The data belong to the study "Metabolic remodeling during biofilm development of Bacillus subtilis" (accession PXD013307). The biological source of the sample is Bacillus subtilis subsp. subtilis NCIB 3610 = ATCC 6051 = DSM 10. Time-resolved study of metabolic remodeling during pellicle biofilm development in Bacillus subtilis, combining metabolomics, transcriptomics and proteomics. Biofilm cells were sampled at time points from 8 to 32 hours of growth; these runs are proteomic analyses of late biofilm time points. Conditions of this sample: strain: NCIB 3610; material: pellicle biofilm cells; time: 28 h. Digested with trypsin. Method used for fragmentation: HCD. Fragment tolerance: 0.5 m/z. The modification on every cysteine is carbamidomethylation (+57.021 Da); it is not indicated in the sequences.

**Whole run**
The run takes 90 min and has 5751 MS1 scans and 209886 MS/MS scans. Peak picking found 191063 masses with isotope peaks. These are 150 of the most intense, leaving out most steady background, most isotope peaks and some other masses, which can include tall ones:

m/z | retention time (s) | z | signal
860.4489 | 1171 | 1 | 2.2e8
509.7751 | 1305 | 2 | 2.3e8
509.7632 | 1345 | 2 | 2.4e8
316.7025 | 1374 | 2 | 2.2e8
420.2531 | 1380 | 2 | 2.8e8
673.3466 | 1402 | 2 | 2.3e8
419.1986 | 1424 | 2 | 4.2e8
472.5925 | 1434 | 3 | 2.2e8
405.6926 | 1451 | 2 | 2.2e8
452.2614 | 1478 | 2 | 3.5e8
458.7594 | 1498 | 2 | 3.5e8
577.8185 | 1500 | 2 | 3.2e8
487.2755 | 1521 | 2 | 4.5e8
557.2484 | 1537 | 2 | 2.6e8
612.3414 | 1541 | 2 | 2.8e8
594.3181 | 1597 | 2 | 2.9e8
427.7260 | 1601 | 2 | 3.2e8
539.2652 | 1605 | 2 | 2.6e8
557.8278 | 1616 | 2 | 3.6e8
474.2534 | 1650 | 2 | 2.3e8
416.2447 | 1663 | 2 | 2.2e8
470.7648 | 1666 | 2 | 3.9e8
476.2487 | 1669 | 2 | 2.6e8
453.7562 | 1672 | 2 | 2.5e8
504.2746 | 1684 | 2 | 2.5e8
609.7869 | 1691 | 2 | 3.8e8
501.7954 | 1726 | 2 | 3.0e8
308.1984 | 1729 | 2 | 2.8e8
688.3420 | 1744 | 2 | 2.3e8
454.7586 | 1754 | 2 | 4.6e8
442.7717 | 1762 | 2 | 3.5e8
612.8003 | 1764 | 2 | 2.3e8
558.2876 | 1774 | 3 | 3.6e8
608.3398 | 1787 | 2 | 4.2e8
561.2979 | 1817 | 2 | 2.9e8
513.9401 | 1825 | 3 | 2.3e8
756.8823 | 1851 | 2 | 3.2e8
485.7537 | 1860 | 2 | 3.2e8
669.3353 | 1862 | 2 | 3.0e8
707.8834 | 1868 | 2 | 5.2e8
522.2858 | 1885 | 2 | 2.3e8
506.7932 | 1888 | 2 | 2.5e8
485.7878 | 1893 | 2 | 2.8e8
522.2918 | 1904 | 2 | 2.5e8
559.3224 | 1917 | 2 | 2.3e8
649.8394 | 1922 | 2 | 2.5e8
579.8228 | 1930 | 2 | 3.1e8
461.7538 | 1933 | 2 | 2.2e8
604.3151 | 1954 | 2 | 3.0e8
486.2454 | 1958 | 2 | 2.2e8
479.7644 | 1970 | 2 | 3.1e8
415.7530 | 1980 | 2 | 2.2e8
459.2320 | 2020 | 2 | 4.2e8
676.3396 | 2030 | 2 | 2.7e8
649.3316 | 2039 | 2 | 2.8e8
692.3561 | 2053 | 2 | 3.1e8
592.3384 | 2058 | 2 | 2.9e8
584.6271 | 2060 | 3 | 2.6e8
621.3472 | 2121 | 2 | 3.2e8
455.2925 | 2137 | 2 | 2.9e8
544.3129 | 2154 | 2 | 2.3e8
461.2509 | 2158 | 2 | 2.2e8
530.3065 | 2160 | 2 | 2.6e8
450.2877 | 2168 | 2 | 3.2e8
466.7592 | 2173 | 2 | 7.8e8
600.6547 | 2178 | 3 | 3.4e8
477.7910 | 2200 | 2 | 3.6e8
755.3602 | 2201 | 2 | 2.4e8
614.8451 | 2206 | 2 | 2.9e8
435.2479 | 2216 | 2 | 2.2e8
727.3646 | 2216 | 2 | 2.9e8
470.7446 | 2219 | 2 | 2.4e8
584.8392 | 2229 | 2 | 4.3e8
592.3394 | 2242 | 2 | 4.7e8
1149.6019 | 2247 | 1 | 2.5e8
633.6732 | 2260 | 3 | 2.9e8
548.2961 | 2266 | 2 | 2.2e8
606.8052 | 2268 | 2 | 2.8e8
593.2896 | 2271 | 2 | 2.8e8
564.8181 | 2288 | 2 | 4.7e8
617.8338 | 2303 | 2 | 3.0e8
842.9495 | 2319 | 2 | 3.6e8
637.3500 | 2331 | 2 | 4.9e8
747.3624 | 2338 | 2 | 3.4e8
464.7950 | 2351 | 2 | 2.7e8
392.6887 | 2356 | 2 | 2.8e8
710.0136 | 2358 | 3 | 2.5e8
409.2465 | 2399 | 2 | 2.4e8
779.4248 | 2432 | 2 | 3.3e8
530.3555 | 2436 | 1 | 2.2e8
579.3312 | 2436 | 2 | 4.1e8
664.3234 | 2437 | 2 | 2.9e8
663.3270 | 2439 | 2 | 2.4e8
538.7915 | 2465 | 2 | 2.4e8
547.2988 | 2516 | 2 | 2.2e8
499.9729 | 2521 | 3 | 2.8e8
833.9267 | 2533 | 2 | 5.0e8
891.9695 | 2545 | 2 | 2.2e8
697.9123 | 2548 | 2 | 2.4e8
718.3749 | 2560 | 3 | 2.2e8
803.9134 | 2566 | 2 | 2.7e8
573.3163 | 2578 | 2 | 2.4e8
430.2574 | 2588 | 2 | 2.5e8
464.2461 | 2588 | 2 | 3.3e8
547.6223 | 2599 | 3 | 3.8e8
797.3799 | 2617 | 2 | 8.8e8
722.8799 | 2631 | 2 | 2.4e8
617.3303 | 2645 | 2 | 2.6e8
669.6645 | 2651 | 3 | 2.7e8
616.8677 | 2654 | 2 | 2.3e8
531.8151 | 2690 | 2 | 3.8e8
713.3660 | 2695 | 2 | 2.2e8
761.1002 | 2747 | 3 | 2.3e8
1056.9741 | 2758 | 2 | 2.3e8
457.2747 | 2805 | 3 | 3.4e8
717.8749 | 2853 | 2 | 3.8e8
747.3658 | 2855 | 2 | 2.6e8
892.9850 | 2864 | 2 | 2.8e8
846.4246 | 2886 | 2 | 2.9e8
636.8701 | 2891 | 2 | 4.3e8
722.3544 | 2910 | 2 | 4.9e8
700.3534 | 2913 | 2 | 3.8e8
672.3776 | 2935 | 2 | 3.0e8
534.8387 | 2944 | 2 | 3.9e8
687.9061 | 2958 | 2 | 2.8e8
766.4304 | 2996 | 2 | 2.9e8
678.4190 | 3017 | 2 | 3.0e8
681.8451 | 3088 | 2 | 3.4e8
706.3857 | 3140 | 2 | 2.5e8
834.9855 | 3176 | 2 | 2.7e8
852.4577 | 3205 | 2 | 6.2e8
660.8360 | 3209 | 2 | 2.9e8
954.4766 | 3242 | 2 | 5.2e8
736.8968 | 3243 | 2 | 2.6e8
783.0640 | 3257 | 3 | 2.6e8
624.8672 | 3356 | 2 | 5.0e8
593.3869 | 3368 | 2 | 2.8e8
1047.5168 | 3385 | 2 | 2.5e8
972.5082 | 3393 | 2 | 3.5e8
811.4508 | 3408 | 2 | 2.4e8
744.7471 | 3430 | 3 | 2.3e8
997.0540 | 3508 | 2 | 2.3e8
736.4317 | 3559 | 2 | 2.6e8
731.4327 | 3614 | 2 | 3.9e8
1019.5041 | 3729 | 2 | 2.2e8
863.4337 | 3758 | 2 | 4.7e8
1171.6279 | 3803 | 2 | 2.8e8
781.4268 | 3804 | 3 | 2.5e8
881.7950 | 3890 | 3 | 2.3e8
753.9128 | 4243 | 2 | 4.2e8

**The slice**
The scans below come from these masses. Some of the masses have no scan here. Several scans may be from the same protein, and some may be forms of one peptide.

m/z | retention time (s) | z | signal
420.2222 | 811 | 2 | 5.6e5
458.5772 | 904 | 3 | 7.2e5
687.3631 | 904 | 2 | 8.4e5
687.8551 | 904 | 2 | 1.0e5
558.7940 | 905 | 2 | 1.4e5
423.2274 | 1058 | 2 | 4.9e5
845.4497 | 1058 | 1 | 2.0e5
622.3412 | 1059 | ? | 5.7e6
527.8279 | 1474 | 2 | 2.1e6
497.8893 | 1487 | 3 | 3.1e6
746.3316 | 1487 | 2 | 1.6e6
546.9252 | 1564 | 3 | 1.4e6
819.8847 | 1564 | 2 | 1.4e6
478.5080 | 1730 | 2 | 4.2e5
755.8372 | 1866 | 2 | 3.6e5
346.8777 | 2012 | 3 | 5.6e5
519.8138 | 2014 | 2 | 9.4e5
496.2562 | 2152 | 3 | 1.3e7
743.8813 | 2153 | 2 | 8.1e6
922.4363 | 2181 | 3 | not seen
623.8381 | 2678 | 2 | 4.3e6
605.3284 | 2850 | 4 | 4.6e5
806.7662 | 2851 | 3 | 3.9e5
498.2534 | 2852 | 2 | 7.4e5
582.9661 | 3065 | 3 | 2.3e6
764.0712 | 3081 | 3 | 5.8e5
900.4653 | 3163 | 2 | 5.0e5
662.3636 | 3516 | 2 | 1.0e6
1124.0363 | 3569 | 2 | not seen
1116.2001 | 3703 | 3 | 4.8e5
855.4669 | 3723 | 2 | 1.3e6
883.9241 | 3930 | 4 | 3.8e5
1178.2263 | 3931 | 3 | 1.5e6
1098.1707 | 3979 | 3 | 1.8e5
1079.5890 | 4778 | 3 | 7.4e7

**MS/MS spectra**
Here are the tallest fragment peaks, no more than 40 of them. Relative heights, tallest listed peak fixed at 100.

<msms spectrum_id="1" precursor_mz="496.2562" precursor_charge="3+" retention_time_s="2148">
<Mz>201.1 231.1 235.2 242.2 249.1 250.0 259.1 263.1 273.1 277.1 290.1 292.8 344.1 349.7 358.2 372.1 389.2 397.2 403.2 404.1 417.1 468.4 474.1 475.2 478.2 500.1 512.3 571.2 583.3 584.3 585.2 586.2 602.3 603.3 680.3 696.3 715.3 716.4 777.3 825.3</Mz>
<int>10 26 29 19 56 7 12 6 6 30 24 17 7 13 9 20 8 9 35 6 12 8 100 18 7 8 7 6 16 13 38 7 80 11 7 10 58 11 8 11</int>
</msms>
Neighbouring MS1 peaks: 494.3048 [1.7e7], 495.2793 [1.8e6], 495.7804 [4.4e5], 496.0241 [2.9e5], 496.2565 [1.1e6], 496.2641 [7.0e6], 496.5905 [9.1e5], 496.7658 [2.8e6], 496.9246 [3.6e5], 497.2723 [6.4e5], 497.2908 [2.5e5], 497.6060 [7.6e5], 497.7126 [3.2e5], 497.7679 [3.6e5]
Annotation: 397.2 y3; 512.3 y4; 583.3 y5; 696.3 y6; 825.3 y7; 263.1 b2; 242.2 y2-H2O; 468.4 y8-H2O²⁺; 235.2 a2
Proposed sequence: VYAEAQEIADHLK (high, 90%)
From: Cell division protein SepF (sepF, O31728)

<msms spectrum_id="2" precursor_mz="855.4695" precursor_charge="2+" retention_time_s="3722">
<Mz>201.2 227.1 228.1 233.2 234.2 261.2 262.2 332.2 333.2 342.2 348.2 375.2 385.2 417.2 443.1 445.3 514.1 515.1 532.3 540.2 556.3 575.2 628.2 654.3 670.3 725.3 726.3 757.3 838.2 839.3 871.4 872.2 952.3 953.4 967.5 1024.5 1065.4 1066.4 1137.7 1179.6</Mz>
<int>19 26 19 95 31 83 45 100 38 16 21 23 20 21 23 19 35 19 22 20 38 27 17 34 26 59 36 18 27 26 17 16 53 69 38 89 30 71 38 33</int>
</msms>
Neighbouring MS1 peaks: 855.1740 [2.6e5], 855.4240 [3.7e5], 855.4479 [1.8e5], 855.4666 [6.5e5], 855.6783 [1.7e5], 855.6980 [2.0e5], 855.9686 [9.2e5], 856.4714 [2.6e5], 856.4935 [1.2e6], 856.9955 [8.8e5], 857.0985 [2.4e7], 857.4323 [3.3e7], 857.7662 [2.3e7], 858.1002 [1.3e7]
Annotation: 540.2 y4; 654.3 y5; 725.3 y6; 952.3 y8; 1065.4 y9; 261.2 b2; 332.2 b3; 445.3 b4; 532.3 b5; 233.2 a2; 726.3 y6 13C
Proposed sequence: FIAISLLNIANSYDR (very high, 99%)
From: Response regulator aspartate phosphatase H (rapH, Q59HN8)

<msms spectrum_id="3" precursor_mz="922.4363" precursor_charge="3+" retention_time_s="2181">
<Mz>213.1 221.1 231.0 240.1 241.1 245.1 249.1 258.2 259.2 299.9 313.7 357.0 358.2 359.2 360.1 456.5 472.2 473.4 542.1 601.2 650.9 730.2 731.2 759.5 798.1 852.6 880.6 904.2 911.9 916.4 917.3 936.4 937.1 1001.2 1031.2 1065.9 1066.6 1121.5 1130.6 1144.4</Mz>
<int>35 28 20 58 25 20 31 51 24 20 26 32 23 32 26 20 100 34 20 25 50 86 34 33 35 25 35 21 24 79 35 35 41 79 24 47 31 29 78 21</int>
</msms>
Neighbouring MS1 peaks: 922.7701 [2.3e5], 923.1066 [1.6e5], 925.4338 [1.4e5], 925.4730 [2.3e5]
Annotation: 472.2 y4; 601.2 y5; 730.2 y6; 916.4 y8; 1144.4 y10; 650.9 y11²⁺; 880.6 y15²⁺; 937.1 y16²⁺; 1065.9 y18²⁺; 1130.6 y19²⁺; 258.2 b2; 359.2 b3; 1121.5 b9; 245.1 y2-NH3; 240.1 b2-H2O; 473.4 y4 13C; 731.2 y6 13C; 917.3 y8 13C
Proposed sequence: KETFEEEIN(+0.98)QSERIDADEEPLSR (moderate, 80%); or KETFEEEINQ(+0.98)SERIDADEEPLSR (very low, 10%)
The peaks do not settle the modification site.
From: Uncharacterized protein YebC (yebC, O34341)

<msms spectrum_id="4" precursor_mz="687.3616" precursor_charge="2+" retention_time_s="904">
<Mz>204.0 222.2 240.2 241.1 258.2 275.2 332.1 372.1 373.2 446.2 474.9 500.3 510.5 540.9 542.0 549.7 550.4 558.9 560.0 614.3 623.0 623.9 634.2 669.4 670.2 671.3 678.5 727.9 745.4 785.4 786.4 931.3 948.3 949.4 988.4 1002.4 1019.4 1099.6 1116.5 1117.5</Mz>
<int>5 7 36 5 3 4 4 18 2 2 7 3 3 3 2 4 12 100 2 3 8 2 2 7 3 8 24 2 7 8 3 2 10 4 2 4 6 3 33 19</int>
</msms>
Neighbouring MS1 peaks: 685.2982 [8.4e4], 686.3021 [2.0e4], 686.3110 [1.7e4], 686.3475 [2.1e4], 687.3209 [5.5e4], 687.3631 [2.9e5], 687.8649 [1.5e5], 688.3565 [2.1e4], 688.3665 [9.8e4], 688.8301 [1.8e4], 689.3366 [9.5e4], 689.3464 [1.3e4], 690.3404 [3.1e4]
Annotation: 204.0 y2; 275.2 y3; 372.1 y4; 500.3 y5; 614.3 y6; 671.3 y7; 785.4 y8; 948.3 y9; 474.9 y9²⁺; 1019.4 y10; 1116.5 y11; 558.9 y11²⁺; 623.0 y12²⁺; 550.4 b10²⁺; 931.3 y9-NH3; 240.2 b2-H2O; 678.5 parent-H2O²⁺; 373.2 y4 13C; 786.4 y8 13C; 949.4 y9 13C; 1117.5 y11 13C
Proposed sequence: EKPAYNGNKPAGK (very high, 99%)
From: Cell division protein SepF (sepF, O31728)

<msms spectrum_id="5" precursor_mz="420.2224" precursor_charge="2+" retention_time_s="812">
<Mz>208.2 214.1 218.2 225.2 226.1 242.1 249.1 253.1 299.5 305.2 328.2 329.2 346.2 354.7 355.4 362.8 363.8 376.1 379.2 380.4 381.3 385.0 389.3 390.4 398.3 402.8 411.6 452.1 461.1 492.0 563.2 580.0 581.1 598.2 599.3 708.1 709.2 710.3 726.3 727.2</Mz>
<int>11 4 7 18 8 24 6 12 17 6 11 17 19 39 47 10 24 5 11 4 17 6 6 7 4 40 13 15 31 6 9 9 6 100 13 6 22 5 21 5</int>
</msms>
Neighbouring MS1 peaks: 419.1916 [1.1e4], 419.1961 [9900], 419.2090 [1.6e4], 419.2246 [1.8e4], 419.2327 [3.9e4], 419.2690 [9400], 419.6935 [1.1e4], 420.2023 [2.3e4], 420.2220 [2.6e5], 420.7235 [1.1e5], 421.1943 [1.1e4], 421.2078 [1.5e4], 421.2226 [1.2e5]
Annotation: 218.2 y2; 346.2 y3; 461.1 y4; 598.2 y5; 299.5 y5²⁺; 726.3 y6; 363.8 y6²⁺; 242.1 b2; 379.2 b3; 328.2 y3-H2O; 709.2 y6-NH3; 354.7 y6-H2O²⁺; 225.2 b2-NH3; 214.1 a2; 599.3 y5 13C; 710.3 y6-NH3 13C; 727.2 y6 13C
Proposed sequence: IQHDQAK (very high, 99%)
From: Cell division protein SepF (sepF, O31728)

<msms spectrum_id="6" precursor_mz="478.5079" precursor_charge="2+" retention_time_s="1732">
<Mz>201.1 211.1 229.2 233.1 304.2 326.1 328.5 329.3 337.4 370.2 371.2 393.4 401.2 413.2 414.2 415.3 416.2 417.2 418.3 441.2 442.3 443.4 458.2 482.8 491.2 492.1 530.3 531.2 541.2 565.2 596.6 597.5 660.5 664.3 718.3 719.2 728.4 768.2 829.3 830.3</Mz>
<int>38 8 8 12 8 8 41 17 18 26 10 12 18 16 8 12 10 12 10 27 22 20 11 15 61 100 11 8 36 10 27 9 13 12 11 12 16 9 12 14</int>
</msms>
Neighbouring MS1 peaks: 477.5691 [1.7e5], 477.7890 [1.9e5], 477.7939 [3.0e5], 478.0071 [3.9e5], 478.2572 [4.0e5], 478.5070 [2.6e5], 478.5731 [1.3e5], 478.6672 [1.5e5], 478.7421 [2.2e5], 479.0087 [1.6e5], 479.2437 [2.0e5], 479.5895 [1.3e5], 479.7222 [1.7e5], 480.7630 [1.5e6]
Annotation: -
Proposed sequence: unknown

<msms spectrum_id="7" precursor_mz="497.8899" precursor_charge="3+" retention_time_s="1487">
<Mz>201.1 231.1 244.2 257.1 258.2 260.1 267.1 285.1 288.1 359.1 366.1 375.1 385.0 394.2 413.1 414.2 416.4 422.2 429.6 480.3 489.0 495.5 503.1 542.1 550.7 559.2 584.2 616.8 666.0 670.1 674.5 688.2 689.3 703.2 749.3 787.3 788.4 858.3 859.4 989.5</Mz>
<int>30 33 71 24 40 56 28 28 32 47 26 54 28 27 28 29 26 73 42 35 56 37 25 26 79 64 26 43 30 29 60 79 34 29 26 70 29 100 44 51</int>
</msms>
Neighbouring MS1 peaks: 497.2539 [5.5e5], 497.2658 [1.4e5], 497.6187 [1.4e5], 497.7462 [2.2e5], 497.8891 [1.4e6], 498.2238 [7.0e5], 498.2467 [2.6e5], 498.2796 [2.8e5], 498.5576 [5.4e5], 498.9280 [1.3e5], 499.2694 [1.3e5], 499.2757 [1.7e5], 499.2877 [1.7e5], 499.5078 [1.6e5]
Annotation: 422.2 y3; 688.2 y5; 787.3 y6; 394.2 y6²⁺; 858.3 y7; 429.6 y7²⁺; 989.5 y8; 495.5 y8²⁺; 616.8 y10²⁺; 674.5 y11²⁺; 703.2 y12²⁺; 260.1 b3; 375.1 b4; 503.1 b5; 257.1 y2-H2O; 542.1 y4-NH3; 559.2 y4 or y9²⁺; 689.3 y5 13C; 788.4 y6 13C; 859.4 y7 13C
Proposed sequence: SGDDQMAVEHFQK (very high, 99%)
From: Response regulator aspartate phosphatase H (rapH, Q59HN8)

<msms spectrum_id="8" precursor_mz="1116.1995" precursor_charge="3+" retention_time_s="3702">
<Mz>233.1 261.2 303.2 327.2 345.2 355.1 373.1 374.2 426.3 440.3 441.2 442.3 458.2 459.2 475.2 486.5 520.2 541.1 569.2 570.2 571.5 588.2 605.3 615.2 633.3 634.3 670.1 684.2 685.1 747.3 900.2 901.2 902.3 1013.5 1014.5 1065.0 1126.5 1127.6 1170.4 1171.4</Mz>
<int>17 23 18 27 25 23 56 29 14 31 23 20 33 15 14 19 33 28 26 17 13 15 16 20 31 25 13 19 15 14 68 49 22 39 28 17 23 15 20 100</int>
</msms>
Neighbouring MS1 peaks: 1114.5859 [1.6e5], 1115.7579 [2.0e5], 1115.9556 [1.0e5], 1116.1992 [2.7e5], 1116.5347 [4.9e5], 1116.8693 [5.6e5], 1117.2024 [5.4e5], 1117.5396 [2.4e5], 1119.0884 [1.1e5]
Annotation: 303.2 y2; 440.3 y3; 569.2 y4; 684.2 y5; 1013.5 y8; 1126.5 y9; 1065.0 y19²⁺; 1170.4 y21²⁺; 373.1 b4; 633.3 b6; 355.1 b4-H2O; 345.2 a4; 605.3 a6; 900.2 y7 or y16²⁺; 1014.5 y8 13C; 1127.6 y9 13C
Proposed sequence: IGSDIFLCTPDNVDVSGTISELISEDEHQR (high, 90%)
From: Cell division protein SepF (sepF, O31728)

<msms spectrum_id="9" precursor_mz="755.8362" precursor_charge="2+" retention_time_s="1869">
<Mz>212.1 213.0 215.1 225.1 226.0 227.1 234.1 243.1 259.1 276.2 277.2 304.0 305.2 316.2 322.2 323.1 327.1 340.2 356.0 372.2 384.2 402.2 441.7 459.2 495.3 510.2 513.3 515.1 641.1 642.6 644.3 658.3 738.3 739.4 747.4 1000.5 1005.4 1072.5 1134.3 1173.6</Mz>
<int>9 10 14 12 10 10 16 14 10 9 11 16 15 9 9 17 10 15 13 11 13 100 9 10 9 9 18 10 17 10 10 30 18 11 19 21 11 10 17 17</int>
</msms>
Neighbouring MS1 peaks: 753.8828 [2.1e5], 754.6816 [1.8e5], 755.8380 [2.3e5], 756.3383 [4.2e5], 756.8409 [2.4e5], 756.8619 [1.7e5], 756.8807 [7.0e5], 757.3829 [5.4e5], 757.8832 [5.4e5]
Annotation: 304.0 y2; 641.1 y10²⁺; 213.0 b2-H2O
Proposed sequence: ETFEEEINQSER (low, 60%)
From: Uncharacterized protein YebC (yebC, O34341), if the peptide is right

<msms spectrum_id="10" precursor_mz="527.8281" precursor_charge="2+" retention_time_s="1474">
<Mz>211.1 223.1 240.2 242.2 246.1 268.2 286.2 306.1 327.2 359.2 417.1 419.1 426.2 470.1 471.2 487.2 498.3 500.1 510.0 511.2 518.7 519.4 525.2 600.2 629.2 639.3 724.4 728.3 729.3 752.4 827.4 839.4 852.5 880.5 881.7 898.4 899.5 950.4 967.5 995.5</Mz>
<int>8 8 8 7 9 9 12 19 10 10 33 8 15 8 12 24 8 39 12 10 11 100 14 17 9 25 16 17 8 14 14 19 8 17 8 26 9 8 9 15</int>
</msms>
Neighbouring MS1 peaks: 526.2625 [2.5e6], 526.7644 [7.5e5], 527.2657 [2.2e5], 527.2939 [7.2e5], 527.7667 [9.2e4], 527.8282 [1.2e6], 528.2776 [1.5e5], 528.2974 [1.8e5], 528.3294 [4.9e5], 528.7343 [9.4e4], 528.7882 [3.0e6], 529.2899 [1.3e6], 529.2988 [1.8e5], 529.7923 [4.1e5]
Annotation: 629.2 y5; 728.3 y6; 827.4 y7; 898.4 y8; 327.2 b3; 426.2 b4; 525.2 b5; 639.3 b6; 752.4 b7; 880.5 b8; 211.1 b2-NH3; 724.4 a7; 852.5 a8; 518.7 parent-H2O²⁺; 729.3 y6 13C; 881.7 b8 13C; 899.5 y8 13C
Proposed sequence: RAVVVNLQR (very high, 99%)
From: Cell division protein SepF (sepF, O31728)

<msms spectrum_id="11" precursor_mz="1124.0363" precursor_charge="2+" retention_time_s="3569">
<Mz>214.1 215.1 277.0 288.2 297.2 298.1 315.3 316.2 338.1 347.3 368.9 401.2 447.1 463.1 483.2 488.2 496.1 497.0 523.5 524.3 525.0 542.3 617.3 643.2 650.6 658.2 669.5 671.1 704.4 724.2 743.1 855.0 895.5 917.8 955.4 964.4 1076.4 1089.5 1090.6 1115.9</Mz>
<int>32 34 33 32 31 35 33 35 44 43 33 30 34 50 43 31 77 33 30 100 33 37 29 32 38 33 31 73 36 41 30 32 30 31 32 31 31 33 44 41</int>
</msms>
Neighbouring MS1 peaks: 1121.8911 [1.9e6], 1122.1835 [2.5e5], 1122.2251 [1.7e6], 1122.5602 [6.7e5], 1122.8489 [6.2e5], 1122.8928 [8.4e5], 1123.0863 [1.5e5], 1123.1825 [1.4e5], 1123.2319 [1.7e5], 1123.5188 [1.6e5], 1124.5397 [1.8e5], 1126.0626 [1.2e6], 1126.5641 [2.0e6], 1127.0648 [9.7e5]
Annotation: 488.2 y4; 617.3 y5; 955.4 y15²⁺; 338.1 b3; 524.3 b4; 671.1 b5
Proposed sequence: (-17.03)-QPEWFEFPEDKVDEVITR (high, 90%)
From: Bacteriophage T5 Orf172 DNA-binding domain-containing protein (zpdA, S5DQ38)

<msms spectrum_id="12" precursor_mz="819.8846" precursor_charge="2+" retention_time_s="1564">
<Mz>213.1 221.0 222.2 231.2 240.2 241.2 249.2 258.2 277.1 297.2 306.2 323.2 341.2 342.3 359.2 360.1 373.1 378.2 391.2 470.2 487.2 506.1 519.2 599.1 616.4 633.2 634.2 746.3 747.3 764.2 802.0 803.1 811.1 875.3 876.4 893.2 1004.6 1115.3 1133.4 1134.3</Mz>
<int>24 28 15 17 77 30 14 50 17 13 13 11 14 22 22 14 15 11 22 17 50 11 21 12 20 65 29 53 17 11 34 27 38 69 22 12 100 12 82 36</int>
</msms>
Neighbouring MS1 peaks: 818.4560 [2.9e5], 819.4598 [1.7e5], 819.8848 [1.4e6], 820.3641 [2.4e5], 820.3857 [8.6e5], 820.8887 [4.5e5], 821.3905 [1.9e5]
Annotation: 391.2 y3; 519.2 y4; 633.2 y5; 746.3 y6; 875.3 y7; 1004.6 y8; 1133.4 y9; 258.2 b2; 359.2 b3; 506.1 b4; 764.2 b6; 893.2 b7; 373.1 y3-H2O; 240.2 b2-H2O; 341.2 b3-H2O; 811.1 parent-H2O²⁺; 634.2 y5 13C; 747.3 y6 13C; 876.4 y7 13C; 1134.3 y9 13C
Proposed sequence: KETFEEEINQSER (very high, 98%)
From: Uncharacterized protein YebC (yebC, O34341)

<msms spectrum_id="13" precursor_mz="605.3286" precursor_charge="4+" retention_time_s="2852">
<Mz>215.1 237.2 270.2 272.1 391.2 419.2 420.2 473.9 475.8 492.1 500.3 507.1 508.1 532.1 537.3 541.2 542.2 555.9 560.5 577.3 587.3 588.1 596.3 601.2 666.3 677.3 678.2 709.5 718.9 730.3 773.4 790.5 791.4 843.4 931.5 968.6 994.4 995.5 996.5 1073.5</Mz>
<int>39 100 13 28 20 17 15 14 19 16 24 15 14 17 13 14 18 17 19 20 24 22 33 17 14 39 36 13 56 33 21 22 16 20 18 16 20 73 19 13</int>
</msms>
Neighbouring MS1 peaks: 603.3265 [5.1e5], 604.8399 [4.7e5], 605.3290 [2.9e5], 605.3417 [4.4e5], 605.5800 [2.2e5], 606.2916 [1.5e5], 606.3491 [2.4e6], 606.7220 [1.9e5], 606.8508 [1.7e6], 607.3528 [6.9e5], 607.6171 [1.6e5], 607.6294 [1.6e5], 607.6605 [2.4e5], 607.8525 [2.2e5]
Annotation: 500.3 y4; 601.2 y5; 730.3 y6; 843.4 y7; 1073.5 y9; 537.3 y9²⁺; 718.9 y19³⁺; 790.5 b7; 560.5 b10²⁺; 419.2 b4-NH3; 237.2 a2; 773.4 b7-NH3 or y20³⁺
Proposed sequence: TYGNRPTVTELLETIETPQKK (very high, 99%)
From: Response regulator aspartate phosphatase H (rapH, Q59HN8)

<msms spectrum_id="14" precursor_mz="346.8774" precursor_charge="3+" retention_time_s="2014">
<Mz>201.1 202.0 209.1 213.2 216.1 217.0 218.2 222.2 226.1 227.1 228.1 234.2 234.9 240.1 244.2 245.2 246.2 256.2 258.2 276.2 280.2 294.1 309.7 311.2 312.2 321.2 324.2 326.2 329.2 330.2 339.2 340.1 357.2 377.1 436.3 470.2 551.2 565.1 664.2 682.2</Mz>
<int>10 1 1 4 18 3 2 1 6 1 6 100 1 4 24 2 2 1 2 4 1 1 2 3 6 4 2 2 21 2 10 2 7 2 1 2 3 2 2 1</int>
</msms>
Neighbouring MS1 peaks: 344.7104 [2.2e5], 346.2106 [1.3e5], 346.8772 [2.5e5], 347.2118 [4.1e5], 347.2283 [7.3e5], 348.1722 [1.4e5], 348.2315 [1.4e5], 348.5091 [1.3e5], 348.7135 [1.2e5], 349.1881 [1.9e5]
Annotation: 244.2 y2; 258.2 b2; 226.1 y2-H2O; 240.1 b2-H2O; 551.2 b5-H2O; 276.2 b5-H2O²⁺; 329.2 a3; 339.2 b3-H2O or y3-H2O
Proposed sequence: EKVPDLLPK (very high, 99%)
From: Response regulator aspartate phosphatase H (rapH, Q59HN8)

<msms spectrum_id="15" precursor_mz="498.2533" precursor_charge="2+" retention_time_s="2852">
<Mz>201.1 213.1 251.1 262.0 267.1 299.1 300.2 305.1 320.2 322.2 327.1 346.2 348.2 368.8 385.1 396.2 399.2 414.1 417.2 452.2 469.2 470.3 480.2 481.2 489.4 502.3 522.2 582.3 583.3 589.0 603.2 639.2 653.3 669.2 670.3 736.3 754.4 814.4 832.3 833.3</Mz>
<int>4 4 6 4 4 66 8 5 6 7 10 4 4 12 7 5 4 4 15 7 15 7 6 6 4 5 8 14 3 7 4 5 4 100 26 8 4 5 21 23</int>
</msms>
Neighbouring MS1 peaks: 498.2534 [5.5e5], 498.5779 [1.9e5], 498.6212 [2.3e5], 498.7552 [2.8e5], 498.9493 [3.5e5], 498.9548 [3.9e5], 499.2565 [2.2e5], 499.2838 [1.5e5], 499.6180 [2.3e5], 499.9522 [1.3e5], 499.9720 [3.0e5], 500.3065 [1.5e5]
Annotation: 322.2 y2; 469.2 y3; 582.3 y4; 669.2 y5; 832.3 y6; 327.1 b2; 414.1 b3; 305.1 y2-NH3; 452.2 y3-NH3; 814.4 y6-H2O; 396.2 b3-H2O; 299.1 a2; 470.3 y3 13C; 583.3 y4 13C; 670.3 y5 13C
Proposed sequence: YYSLFFR (very high, 99%)
From: Response regulator aspartate phosphatase H (rapH, Q59HN8)

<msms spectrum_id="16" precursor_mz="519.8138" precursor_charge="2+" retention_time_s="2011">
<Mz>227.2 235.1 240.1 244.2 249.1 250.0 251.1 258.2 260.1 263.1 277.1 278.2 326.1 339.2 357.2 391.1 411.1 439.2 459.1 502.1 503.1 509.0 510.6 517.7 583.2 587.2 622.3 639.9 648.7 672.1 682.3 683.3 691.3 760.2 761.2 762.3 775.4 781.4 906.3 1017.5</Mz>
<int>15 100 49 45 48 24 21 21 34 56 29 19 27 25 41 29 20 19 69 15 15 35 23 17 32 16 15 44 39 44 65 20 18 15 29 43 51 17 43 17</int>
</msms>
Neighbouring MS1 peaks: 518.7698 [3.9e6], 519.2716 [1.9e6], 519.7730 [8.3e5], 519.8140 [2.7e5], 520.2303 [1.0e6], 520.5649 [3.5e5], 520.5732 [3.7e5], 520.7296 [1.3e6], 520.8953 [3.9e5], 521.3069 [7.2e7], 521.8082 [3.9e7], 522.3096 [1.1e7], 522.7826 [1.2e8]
Annotation: 244.2 y2; 781.4 y7; 391.1 y7²⁺; 258.2 b2; 240.1 b2-H2O; 339.2 b3-H2O or y3-H2O; 357.2 y3 or b3; 682.3 y6 or b6
Proposed sequence: EKVPDLLPK (very high, 98%)
From: Response regulator aspartate phosphatase H (rapH, Q59HN8)

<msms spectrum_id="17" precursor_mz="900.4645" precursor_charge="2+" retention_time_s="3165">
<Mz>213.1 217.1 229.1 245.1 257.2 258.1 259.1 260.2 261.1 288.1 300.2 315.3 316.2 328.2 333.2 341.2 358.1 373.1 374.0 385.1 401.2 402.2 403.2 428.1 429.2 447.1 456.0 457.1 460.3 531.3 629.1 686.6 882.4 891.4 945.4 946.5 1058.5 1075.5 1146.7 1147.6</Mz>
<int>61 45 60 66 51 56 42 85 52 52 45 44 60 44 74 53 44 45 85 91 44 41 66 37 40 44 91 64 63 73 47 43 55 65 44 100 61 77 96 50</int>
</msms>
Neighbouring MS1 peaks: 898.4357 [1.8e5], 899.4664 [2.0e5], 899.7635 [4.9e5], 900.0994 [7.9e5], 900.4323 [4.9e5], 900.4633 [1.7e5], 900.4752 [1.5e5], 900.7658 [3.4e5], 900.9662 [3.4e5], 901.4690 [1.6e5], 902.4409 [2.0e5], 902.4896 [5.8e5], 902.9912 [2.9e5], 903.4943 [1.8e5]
Annotation: 260.2 y2; 373.1 y3; 460.3 y4; 531.3 y5; 946.5 y9; 1075.5 y10; 1146.7 y11; 333.2 b3; 403.2 b4-NH3; 891.4 parent-H2O²⁺; 1147.6 y11 13C
Proposed sequence: QGFSAYAETNSLASLIK (very high, 99%)
From: Uncharacterized protein YtzJ (ytzJ, C0H3P9)

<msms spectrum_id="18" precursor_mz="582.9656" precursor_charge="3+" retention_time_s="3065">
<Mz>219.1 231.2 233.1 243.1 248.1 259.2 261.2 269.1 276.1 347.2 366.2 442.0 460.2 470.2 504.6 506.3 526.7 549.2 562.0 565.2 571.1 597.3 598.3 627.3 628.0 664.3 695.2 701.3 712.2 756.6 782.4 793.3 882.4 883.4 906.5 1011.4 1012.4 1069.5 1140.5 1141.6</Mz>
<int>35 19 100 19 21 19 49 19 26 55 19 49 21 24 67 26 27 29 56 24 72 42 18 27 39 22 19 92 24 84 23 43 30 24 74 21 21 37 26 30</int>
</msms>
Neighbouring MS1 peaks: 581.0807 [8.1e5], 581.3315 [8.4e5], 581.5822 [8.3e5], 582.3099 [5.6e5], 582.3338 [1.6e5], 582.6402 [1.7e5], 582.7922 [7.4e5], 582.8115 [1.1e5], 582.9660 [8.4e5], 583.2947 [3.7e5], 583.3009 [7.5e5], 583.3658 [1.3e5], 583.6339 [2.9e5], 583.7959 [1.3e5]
Annotation: 347.2 y3; 460.2 y4; 597.3 y5; 712.2 y6; 276.1 y7³⁺; 882.4 y8; 442.0 y8²⁺; 1011.4 y9; 506.3 y9²⁺; 1140.5 y10; 571.1 y10²⁺; 627.3 y11²⁺; 219.1 b2; 695.2 y6-NH3; 701.3 b12²⁺ or y12²⁺; 598.3 y5 13C
Proposed sequence: AFQFIEEGLDHITAR (very high, 99%)
From: Response regulator aspartate phosphatase H (rapH, Q59HN8)

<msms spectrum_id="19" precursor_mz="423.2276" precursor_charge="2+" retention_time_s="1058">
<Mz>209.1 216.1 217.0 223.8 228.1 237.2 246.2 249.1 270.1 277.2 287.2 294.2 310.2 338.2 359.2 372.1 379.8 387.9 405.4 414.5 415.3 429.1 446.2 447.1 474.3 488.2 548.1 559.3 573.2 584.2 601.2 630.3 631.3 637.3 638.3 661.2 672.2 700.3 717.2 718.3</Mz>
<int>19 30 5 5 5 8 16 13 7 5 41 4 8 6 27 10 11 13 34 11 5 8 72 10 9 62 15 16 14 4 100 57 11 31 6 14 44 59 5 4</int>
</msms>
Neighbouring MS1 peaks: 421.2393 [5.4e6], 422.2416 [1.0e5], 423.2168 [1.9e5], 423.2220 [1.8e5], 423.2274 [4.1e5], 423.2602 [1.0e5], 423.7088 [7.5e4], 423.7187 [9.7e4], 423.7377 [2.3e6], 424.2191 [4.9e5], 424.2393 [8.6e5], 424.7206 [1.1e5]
Annotation: 446.2 y4; 223.8 y4²⁺; 559.3 y5; 630.3 y6; 379.8 y7²⁺; 216.1 b2; 287.2 b3; 584.2 b6; 429.1 y4-NH3; 270.1 b3-NH3; 414.5 parent-H2O²⁺; 447.1 y4 13C; 631.3 y6 13C
Proposed sequence: SQAIPSSR (very high, 99%)
From: Response regulator aspartate phosphatase H (rapH, Q59HN8)

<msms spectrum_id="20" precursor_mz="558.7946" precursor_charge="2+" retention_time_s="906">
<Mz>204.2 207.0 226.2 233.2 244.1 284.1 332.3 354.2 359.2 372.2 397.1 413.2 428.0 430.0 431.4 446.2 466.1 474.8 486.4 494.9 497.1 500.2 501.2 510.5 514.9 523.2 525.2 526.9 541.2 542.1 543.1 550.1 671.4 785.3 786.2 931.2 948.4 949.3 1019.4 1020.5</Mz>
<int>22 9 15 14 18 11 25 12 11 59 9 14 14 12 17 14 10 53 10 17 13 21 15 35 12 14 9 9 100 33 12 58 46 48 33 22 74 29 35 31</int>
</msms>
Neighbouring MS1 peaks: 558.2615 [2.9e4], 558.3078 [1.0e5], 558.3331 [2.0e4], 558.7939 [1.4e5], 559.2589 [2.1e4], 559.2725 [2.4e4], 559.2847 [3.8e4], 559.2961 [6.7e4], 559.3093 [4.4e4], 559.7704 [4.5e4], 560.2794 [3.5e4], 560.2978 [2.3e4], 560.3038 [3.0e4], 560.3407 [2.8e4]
Compared with scan 4, this peptide measures about 257.13 Da lighter. Shared peaks include scan 4's y2, y4, y5, y7, y8, y9, y9²⁺ and y10.
Annotation: 204.2 y2; 372.2 y4; 500.2 y5; 671.4 y7; 785.3 y8; 948.4 y9; 474.8 y9²⁺; 1019.4 y10; 510.5 y10²⁺; 446.2 b4; 354.2 y4-H2O; 550.1 parent-H2O²⁺; 949.3 y9 13C
Proposed sequence: PAYNGNKPAGK (very high, 99%)
From: Cell division protein SepF (sepF, O31728)

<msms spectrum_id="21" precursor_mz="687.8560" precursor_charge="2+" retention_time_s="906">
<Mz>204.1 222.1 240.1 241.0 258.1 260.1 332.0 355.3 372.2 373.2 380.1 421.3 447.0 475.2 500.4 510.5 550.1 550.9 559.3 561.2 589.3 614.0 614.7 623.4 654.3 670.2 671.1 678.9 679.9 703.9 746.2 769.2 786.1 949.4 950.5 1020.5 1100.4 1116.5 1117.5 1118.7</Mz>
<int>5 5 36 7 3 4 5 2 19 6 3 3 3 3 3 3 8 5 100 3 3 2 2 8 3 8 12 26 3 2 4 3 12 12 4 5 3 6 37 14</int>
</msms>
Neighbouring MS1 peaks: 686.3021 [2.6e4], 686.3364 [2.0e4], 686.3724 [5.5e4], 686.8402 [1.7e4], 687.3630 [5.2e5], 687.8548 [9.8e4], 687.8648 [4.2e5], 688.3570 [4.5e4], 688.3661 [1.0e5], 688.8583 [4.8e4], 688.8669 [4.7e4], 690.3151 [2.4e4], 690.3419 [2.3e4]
Against scan 4, this peptide measures about 0.99 Da heavier. Shared peaks include scan 4's y2, y4, y5, y9²⁺, y11²⁺ and y12²⁺.
Annotation: 204.1 y2; 372.2 y4; 500.4 y5; 949.4 y9; 475.2 y9²⁺; 1020.5 y10; 1117.5 y11; 559.3 y11²⁺; 623.4 y12²⁺; 589.3 b5; 654.3 y7-NH3; 240.1 b2-H2O; 561.2 a5; 678.9 parent-H2O²⁺; 373.2 y4 13C; 950.5 y9 13C; 1118.7 y11 13C
Proposed sequence: EKPAYN(+0.98)GNKPAGK (high, 95%)
From: Cell division protein SepF (sepF, O31728)

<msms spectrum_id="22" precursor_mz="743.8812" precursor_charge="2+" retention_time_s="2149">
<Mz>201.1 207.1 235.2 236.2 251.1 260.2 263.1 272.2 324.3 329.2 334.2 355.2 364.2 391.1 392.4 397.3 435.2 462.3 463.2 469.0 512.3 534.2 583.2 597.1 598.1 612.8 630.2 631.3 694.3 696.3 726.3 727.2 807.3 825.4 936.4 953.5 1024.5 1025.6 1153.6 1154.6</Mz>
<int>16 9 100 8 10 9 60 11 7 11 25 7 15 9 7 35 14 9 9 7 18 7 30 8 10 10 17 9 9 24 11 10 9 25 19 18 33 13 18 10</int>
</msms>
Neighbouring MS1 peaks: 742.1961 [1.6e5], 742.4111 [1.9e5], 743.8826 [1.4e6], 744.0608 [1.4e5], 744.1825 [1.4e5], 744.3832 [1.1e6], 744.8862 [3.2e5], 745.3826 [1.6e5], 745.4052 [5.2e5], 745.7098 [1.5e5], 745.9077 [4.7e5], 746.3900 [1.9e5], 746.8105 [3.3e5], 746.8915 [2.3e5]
The same neutral mass as scan 1, at another charge and at about the same time. The peaks in common include that scan's b2, y3, y4, y5, y6 and y7.
Annotation: 260.2 y2; 397.3 y3; 512.3 y4; 583.2 y5; 696.3 y6; 825.4 y7; 953.5 y8; 1024.5 y9; 1153.6 y10; 612.8 y11²⁺; 694.3 y12²⁺; 263.1 b2; 334.2 b3; 463.2 b4; 534.2 b5; 936.4 y8-NH3; 235.2 a2; 435.2 a4; 1025.6 y9 13C; 1154.6 y10 13C
Proposed sequence: VYAEAQEIADHLK (very high, 99%)
From: Cell division protein SepF (sepF, O31728)

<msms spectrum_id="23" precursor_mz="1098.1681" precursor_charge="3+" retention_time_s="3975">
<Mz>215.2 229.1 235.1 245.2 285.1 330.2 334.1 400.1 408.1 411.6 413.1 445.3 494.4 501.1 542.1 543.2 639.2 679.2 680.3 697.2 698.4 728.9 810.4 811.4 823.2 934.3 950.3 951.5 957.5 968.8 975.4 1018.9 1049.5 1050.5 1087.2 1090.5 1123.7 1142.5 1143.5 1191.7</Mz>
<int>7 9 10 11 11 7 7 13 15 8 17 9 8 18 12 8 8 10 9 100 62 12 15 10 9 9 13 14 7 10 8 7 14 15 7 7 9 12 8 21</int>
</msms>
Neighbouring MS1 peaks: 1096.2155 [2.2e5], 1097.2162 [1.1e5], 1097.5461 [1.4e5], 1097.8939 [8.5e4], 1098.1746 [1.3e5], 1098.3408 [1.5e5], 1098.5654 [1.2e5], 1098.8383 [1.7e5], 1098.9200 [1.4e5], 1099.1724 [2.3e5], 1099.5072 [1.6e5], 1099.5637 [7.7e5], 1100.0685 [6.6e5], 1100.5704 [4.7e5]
Annotation: 285.1 y2; 400.1 y3; 501.1 y4; 697.2 y6; 810.4 y7; 957.5 y8; 1143.5 y9; 411.6 b7²⁺; 950.3 b8; 1049.5 b9; 728.9 b12²⁺; 679.2 y6-H2O; 215.2 a2; 811.4 y7 13C
Proposed sequence: ELQSHNLQVYEDLTDFGCWFIPVTDEH (high, 90%)
From: Uncharacterized protein YtzJ (ytzJ, C0H3P9)

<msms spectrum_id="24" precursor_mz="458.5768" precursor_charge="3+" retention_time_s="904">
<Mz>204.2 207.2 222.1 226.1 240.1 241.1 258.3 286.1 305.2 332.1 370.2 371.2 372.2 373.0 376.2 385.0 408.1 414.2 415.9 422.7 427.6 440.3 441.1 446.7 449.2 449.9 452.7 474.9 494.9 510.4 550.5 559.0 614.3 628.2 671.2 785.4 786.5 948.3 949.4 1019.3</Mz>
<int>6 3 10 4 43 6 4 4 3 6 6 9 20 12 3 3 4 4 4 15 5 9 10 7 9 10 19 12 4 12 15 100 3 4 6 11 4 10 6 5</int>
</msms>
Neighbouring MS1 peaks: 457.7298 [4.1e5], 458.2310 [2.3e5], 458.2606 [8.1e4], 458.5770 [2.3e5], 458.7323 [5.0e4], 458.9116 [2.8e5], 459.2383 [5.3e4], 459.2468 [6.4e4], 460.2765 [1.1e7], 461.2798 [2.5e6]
Same neutral mass as scan 4, in a different charge state and at about the same time. Recurring here: that scan's y2, y4, y7, y8, y9, y9²⁺, y10 and y11²⁺.
Annotation: 204.2 y2; 372.2 y4; 671.2 y7; 785.4 y8; 948.3 y9; 474.9 y9²⁺; 1019.3 y10; 510.4 y10²⁺; 559.0 y11²⁺; 550.5 b10²⁺; 240.1 b2-H2O; 408.1 b4-H2O; 452.7 parent-H2O³⁺; 786.5 y8 13C; 949.4 y9 13C
Proposed sequence: EKPAYNGNKPAGK (very high, 99%)
From: Cell division protein SepF (sepF, O31728)

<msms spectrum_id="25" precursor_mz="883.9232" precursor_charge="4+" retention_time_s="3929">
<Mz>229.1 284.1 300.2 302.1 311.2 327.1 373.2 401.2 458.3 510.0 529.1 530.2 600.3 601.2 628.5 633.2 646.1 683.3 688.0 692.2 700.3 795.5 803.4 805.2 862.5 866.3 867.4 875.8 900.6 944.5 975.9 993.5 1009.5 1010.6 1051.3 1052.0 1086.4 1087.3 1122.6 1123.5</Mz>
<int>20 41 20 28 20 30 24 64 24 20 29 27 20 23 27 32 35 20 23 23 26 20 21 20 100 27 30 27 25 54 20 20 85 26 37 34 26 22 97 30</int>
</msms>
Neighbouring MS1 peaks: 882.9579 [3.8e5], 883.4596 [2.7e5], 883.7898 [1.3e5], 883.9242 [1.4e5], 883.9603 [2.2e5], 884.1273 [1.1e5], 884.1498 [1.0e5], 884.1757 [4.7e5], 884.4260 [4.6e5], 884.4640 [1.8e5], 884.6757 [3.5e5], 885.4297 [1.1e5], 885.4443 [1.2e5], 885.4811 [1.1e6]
Annotation: 1086.4 y8; 600.3 y9²⁺; 900.6 y15²⁺; 993.5 y17²⁺; 1051.3 y18²⁺; 373.2 b4; 633.2 b6; 867.4 b16²⁺; 458.3 a5; 1087.3 y8 13C
Proposed sequence: IGSDIFLCTPDNVDVSGTISELISEDEHQRW (high, 90%)
From: Cell division protein SepF (sepF, O31728)

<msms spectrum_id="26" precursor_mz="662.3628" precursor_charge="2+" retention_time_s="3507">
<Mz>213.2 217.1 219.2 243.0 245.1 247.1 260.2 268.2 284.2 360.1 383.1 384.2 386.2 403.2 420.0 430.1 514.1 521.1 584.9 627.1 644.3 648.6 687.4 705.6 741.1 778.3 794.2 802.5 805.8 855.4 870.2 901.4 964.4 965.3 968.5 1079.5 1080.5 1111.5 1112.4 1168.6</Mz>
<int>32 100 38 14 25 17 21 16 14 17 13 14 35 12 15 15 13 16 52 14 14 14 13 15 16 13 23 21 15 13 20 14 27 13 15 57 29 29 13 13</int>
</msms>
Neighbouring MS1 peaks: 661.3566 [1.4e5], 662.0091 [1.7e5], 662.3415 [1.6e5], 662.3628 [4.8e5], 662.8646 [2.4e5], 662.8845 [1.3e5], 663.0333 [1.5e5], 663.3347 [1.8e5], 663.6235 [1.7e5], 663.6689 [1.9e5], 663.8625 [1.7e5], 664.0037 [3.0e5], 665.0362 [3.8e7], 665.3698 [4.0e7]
Annotation: 420.0 y3; 521.1 y4; 794.2 y6; 964.4 y8; 1111.5 y9; 213.2 b2; 360.1 b3; 965.3 y8 13C; 1112.4 y9 13C
Proposed sequence: VLFGLSWTLCK (high, 90%)
From: Response regulator aspartate phosphatase H (rapH, Q59HN8)

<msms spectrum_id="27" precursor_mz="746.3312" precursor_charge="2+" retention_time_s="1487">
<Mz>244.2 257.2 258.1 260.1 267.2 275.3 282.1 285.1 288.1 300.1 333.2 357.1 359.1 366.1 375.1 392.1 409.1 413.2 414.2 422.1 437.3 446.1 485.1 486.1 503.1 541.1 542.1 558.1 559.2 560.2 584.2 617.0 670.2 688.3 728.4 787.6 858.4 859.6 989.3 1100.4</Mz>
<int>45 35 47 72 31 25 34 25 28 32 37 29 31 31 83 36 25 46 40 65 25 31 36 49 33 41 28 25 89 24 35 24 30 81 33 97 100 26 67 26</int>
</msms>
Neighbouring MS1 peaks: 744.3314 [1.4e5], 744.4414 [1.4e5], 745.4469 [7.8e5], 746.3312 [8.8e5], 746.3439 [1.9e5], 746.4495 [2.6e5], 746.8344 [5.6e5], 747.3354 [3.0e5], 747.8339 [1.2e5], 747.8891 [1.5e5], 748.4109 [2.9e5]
Same neutral mass as scan 7, in a different charge state and at about the same time. Recurring here: that scan's b3, b4, b5, y3, y5, y7 and y8.
Annotation: 275.3 y2; 422.1 y3; 559.2 y4; 688.3 y5; 858.4 y7; 989.3 y8; 260.1 b3; 375.1 b4; 503.1 b5; 1100.4 y9-NH3; 357.1 b4-H2O; 485.1 b5-H2O; 486.1 b5-NH3; 617.0 y10²⁺ or b6-NH3; 560.2 y4 13C; 859.6 y7 13C
Proposed sequence: SGDDQMAVEHFQK (very high, 99%)
From: Response regulator aspartate phosphatase H (rapH, Q59HN8)

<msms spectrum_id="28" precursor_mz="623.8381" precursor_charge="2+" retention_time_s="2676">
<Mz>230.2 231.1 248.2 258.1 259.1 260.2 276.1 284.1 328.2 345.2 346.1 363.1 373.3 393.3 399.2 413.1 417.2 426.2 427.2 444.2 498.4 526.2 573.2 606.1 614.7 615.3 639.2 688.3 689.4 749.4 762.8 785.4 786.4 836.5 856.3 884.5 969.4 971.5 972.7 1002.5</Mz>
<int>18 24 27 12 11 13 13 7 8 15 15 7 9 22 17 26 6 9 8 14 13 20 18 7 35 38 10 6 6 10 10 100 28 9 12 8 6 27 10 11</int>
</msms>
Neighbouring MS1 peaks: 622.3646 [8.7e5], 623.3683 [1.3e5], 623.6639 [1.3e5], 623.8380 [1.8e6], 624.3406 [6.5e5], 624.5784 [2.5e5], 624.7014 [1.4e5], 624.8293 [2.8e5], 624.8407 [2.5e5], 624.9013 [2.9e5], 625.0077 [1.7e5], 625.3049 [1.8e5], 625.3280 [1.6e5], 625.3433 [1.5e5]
Annotation: 260.2 y2; 373.3 y3; 573.2 y5; 688.3 y6; 785.4 y7; 393.3 y7²⁺; 884.5 y8; 971.5 y9; 276.1 b2; 363.1 b3; 258.1 b2-H2O; 345.2 b3-H2O; 444.2 b4-H2O; 856.3 b8-H2O; 969.4 b9-H2O; 248.2 a2; 615.3 parent-H2O²⁺; 786.4 y7 13C
Proposed sequence: QFSVPDAEILK (very high, 99%)
From: Response regulator aspartate phosphatase H (rapH, Q59HN8)

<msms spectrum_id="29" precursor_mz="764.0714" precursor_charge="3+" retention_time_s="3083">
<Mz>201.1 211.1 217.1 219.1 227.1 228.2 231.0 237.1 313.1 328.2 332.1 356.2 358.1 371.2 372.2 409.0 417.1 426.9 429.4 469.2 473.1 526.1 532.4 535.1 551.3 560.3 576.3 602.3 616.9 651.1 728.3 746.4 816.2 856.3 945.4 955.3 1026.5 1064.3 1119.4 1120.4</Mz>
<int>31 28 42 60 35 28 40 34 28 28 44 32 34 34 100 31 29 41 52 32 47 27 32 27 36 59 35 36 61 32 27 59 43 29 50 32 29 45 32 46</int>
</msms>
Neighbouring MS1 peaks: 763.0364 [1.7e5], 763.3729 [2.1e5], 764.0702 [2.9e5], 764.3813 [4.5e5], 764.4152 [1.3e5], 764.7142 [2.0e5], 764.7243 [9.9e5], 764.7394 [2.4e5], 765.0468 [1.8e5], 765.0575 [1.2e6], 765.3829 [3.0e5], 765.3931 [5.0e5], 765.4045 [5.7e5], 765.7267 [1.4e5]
Relative to scan 13, this peptide measures about 128.09 Da lighter. The peaks in common include scan 13's b10²⁺. Moved by the same mass: that scan's y4 to 372.2 (y3 here), y5 to 473.1 (y4 here), y6 to 602.3 (y5 here), y9 to 945.4 (y8 here).
Annotation: 372.2 y3; 473.1 y4; 602.3 y5; 816.2 y7; 945.4 y8; 651.1 y11²⁺; 1119.4 b10; 560.3 b10²⁺; 616.9 b11²⁺; 237.1 a2 or y4²⁺
Proposed sequence: TYGNRPTVTELLETIETPQK (high, 90%)
From: Response regulator aspartate phosphatase H (rapH, Q59HN8)

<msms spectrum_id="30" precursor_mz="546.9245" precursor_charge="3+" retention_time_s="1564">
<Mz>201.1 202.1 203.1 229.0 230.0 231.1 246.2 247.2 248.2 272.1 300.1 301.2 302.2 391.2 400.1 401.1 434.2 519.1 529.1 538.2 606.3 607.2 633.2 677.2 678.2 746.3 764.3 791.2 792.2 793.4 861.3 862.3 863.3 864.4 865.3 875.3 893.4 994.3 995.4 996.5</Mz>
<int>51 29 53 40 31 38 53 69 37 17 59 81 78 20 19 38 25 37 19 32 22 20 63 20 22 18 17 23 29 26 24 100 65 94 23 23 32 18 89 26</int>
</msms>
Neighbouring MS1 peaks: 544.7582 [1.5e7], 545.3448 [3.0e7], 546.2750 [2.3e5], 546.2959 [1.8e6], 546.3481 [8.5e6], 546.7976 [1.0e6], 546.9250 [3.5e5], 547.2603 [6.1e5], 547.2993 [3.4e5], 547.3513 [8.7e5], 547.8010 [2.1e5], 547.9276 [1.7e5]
The same neutral mass as scan 12, in a different charge state and at about the same time. The peaks in common include scan 12's b6, b7, y3, y4, y5, y6 and y7.
Annotation: 391.2 y3; 519.1 y4; 633.2 y5; 746.3 y6; 875.3 y7; 764.3 b6; 893.4 b7
Proposed sequence: KETFEEEINQSER (high, 90%)
From: Uncharacterized protein YebC (yebC, O34341)

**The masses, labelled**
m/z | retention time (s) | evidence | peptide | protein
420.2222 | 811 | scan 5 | IQHDQAK | sepF
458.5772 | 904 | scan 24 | EKPAYNGNKPAGK | sepF
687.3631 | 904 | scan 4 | EKPAYNGNKPAGK | sepF
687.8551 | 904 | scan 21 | EKPAYN(+0.98)GNKPAGK | sepF
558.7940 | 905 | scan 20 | PAYNGNKPAGK | sepF
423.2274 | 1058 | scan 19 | SQAIPSSR | rapH
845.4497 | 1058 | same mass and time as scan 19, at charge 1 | SQAIPSSR | rapH
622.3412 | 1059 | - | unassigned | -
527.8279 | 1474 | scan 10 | RAVVVNLQR | sepF
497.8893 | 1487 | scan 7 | SGDDQMAVEHFQK | rapH
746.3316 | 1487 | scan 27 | SGDDQMAVEHFQK | rapH
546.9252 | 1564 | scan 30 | KETFEEEINQSER | yebC
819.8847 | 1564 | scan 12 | KETFEEEINQSER | yebC
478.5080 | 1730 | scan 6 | unassigned | -
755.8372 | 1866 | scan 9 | ETFEEEINQSER (uncertain) | yebC, if the peptide is right
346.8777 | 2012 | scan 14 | EKVPDLLPK | rapH
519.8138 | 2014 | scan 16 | EKVPDLLPK | rapH
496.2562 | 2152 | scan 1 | VYAEAQEIADHLK | sepF
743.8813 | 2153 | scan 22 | VYAEAQEIADHLK | sepF
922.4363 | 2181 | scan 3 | KETFEEEIN(+0.98)QSERIDADEEPLSR (site uncertain) | yebC
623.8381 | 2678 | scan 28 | QFSVPDAEILK | rapH
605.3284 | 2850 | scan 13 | TYGNRPTVTELLETIETPQKK | rapH
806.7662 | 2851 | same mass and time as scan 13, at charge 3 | TYGNRPTVTELLETIETPQKK | rapH
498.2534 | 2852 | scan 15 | YYSLFFR | rapH
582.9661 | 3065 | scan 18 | AFQFIEEGLDHITAR | rapH
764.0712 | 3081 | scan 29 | TYGNRPTVTELLETIETPQK | rapH
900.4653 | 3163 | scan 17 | QGFSAYAETNSLASLIK | ytzJ
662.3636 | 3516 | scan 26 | VLFGLSWTLCK | rapH
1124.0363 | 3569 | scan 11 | (-17.03)-QPEWFEFPEDKVDEVITR | zpdA
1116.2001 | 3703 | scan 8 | IGSDIFLCTPDNVDVSGTISELISEDEHQR | sepF
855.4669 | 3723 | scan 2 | FIAISLLNIANSYDR | rapH
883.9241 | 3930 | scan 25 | IGSDIFLCTPDNVDVSGTISELISEDEHQRW | sepF
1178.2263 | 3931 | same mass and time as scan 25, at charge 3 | IGSDIFLCTPDNVDVSGTISELISEDEHQRW | sepF
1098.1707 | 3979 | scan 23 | ELQSHNLQVYEDLTDFGCWFIPVTDEH | ytzJ
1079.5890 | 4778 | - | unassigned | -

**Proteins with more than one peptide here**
- Scans 1, 4, 5, 8, 10, 20, 21, 22, 24 and 25: 7 peptides of Cell division protein SepF (sepF, O31728). These scans cover residues 37-49, 71-83, 86-101 and 121-151 of its 151 residues.
- Scans 2, 7, 13, 14, 15, 16, 18, 19, 26, 27, 28 and 29: 10 peptides of Response regulator aspartate phosphatase H (rapH, Q59HN8). These scans cover residues 2-9, 23-33, 72-92, 99-105, 218-245, 252-271 and 278-292 of its 376 residues.
- Scans 3, 12 and 30: 2 peptides of Uncharacterized protein YebC (yebC, O34341). These scans cover residues 6-28 of its 267 residues. Scan 9 may belong here too.
- Scans 17 and 23: 2 peptides of Uncharacterized protein YtzJ (ytzJ, C0H3P9). These scans cover residues 19-35 and 37-63 of its 63 residues.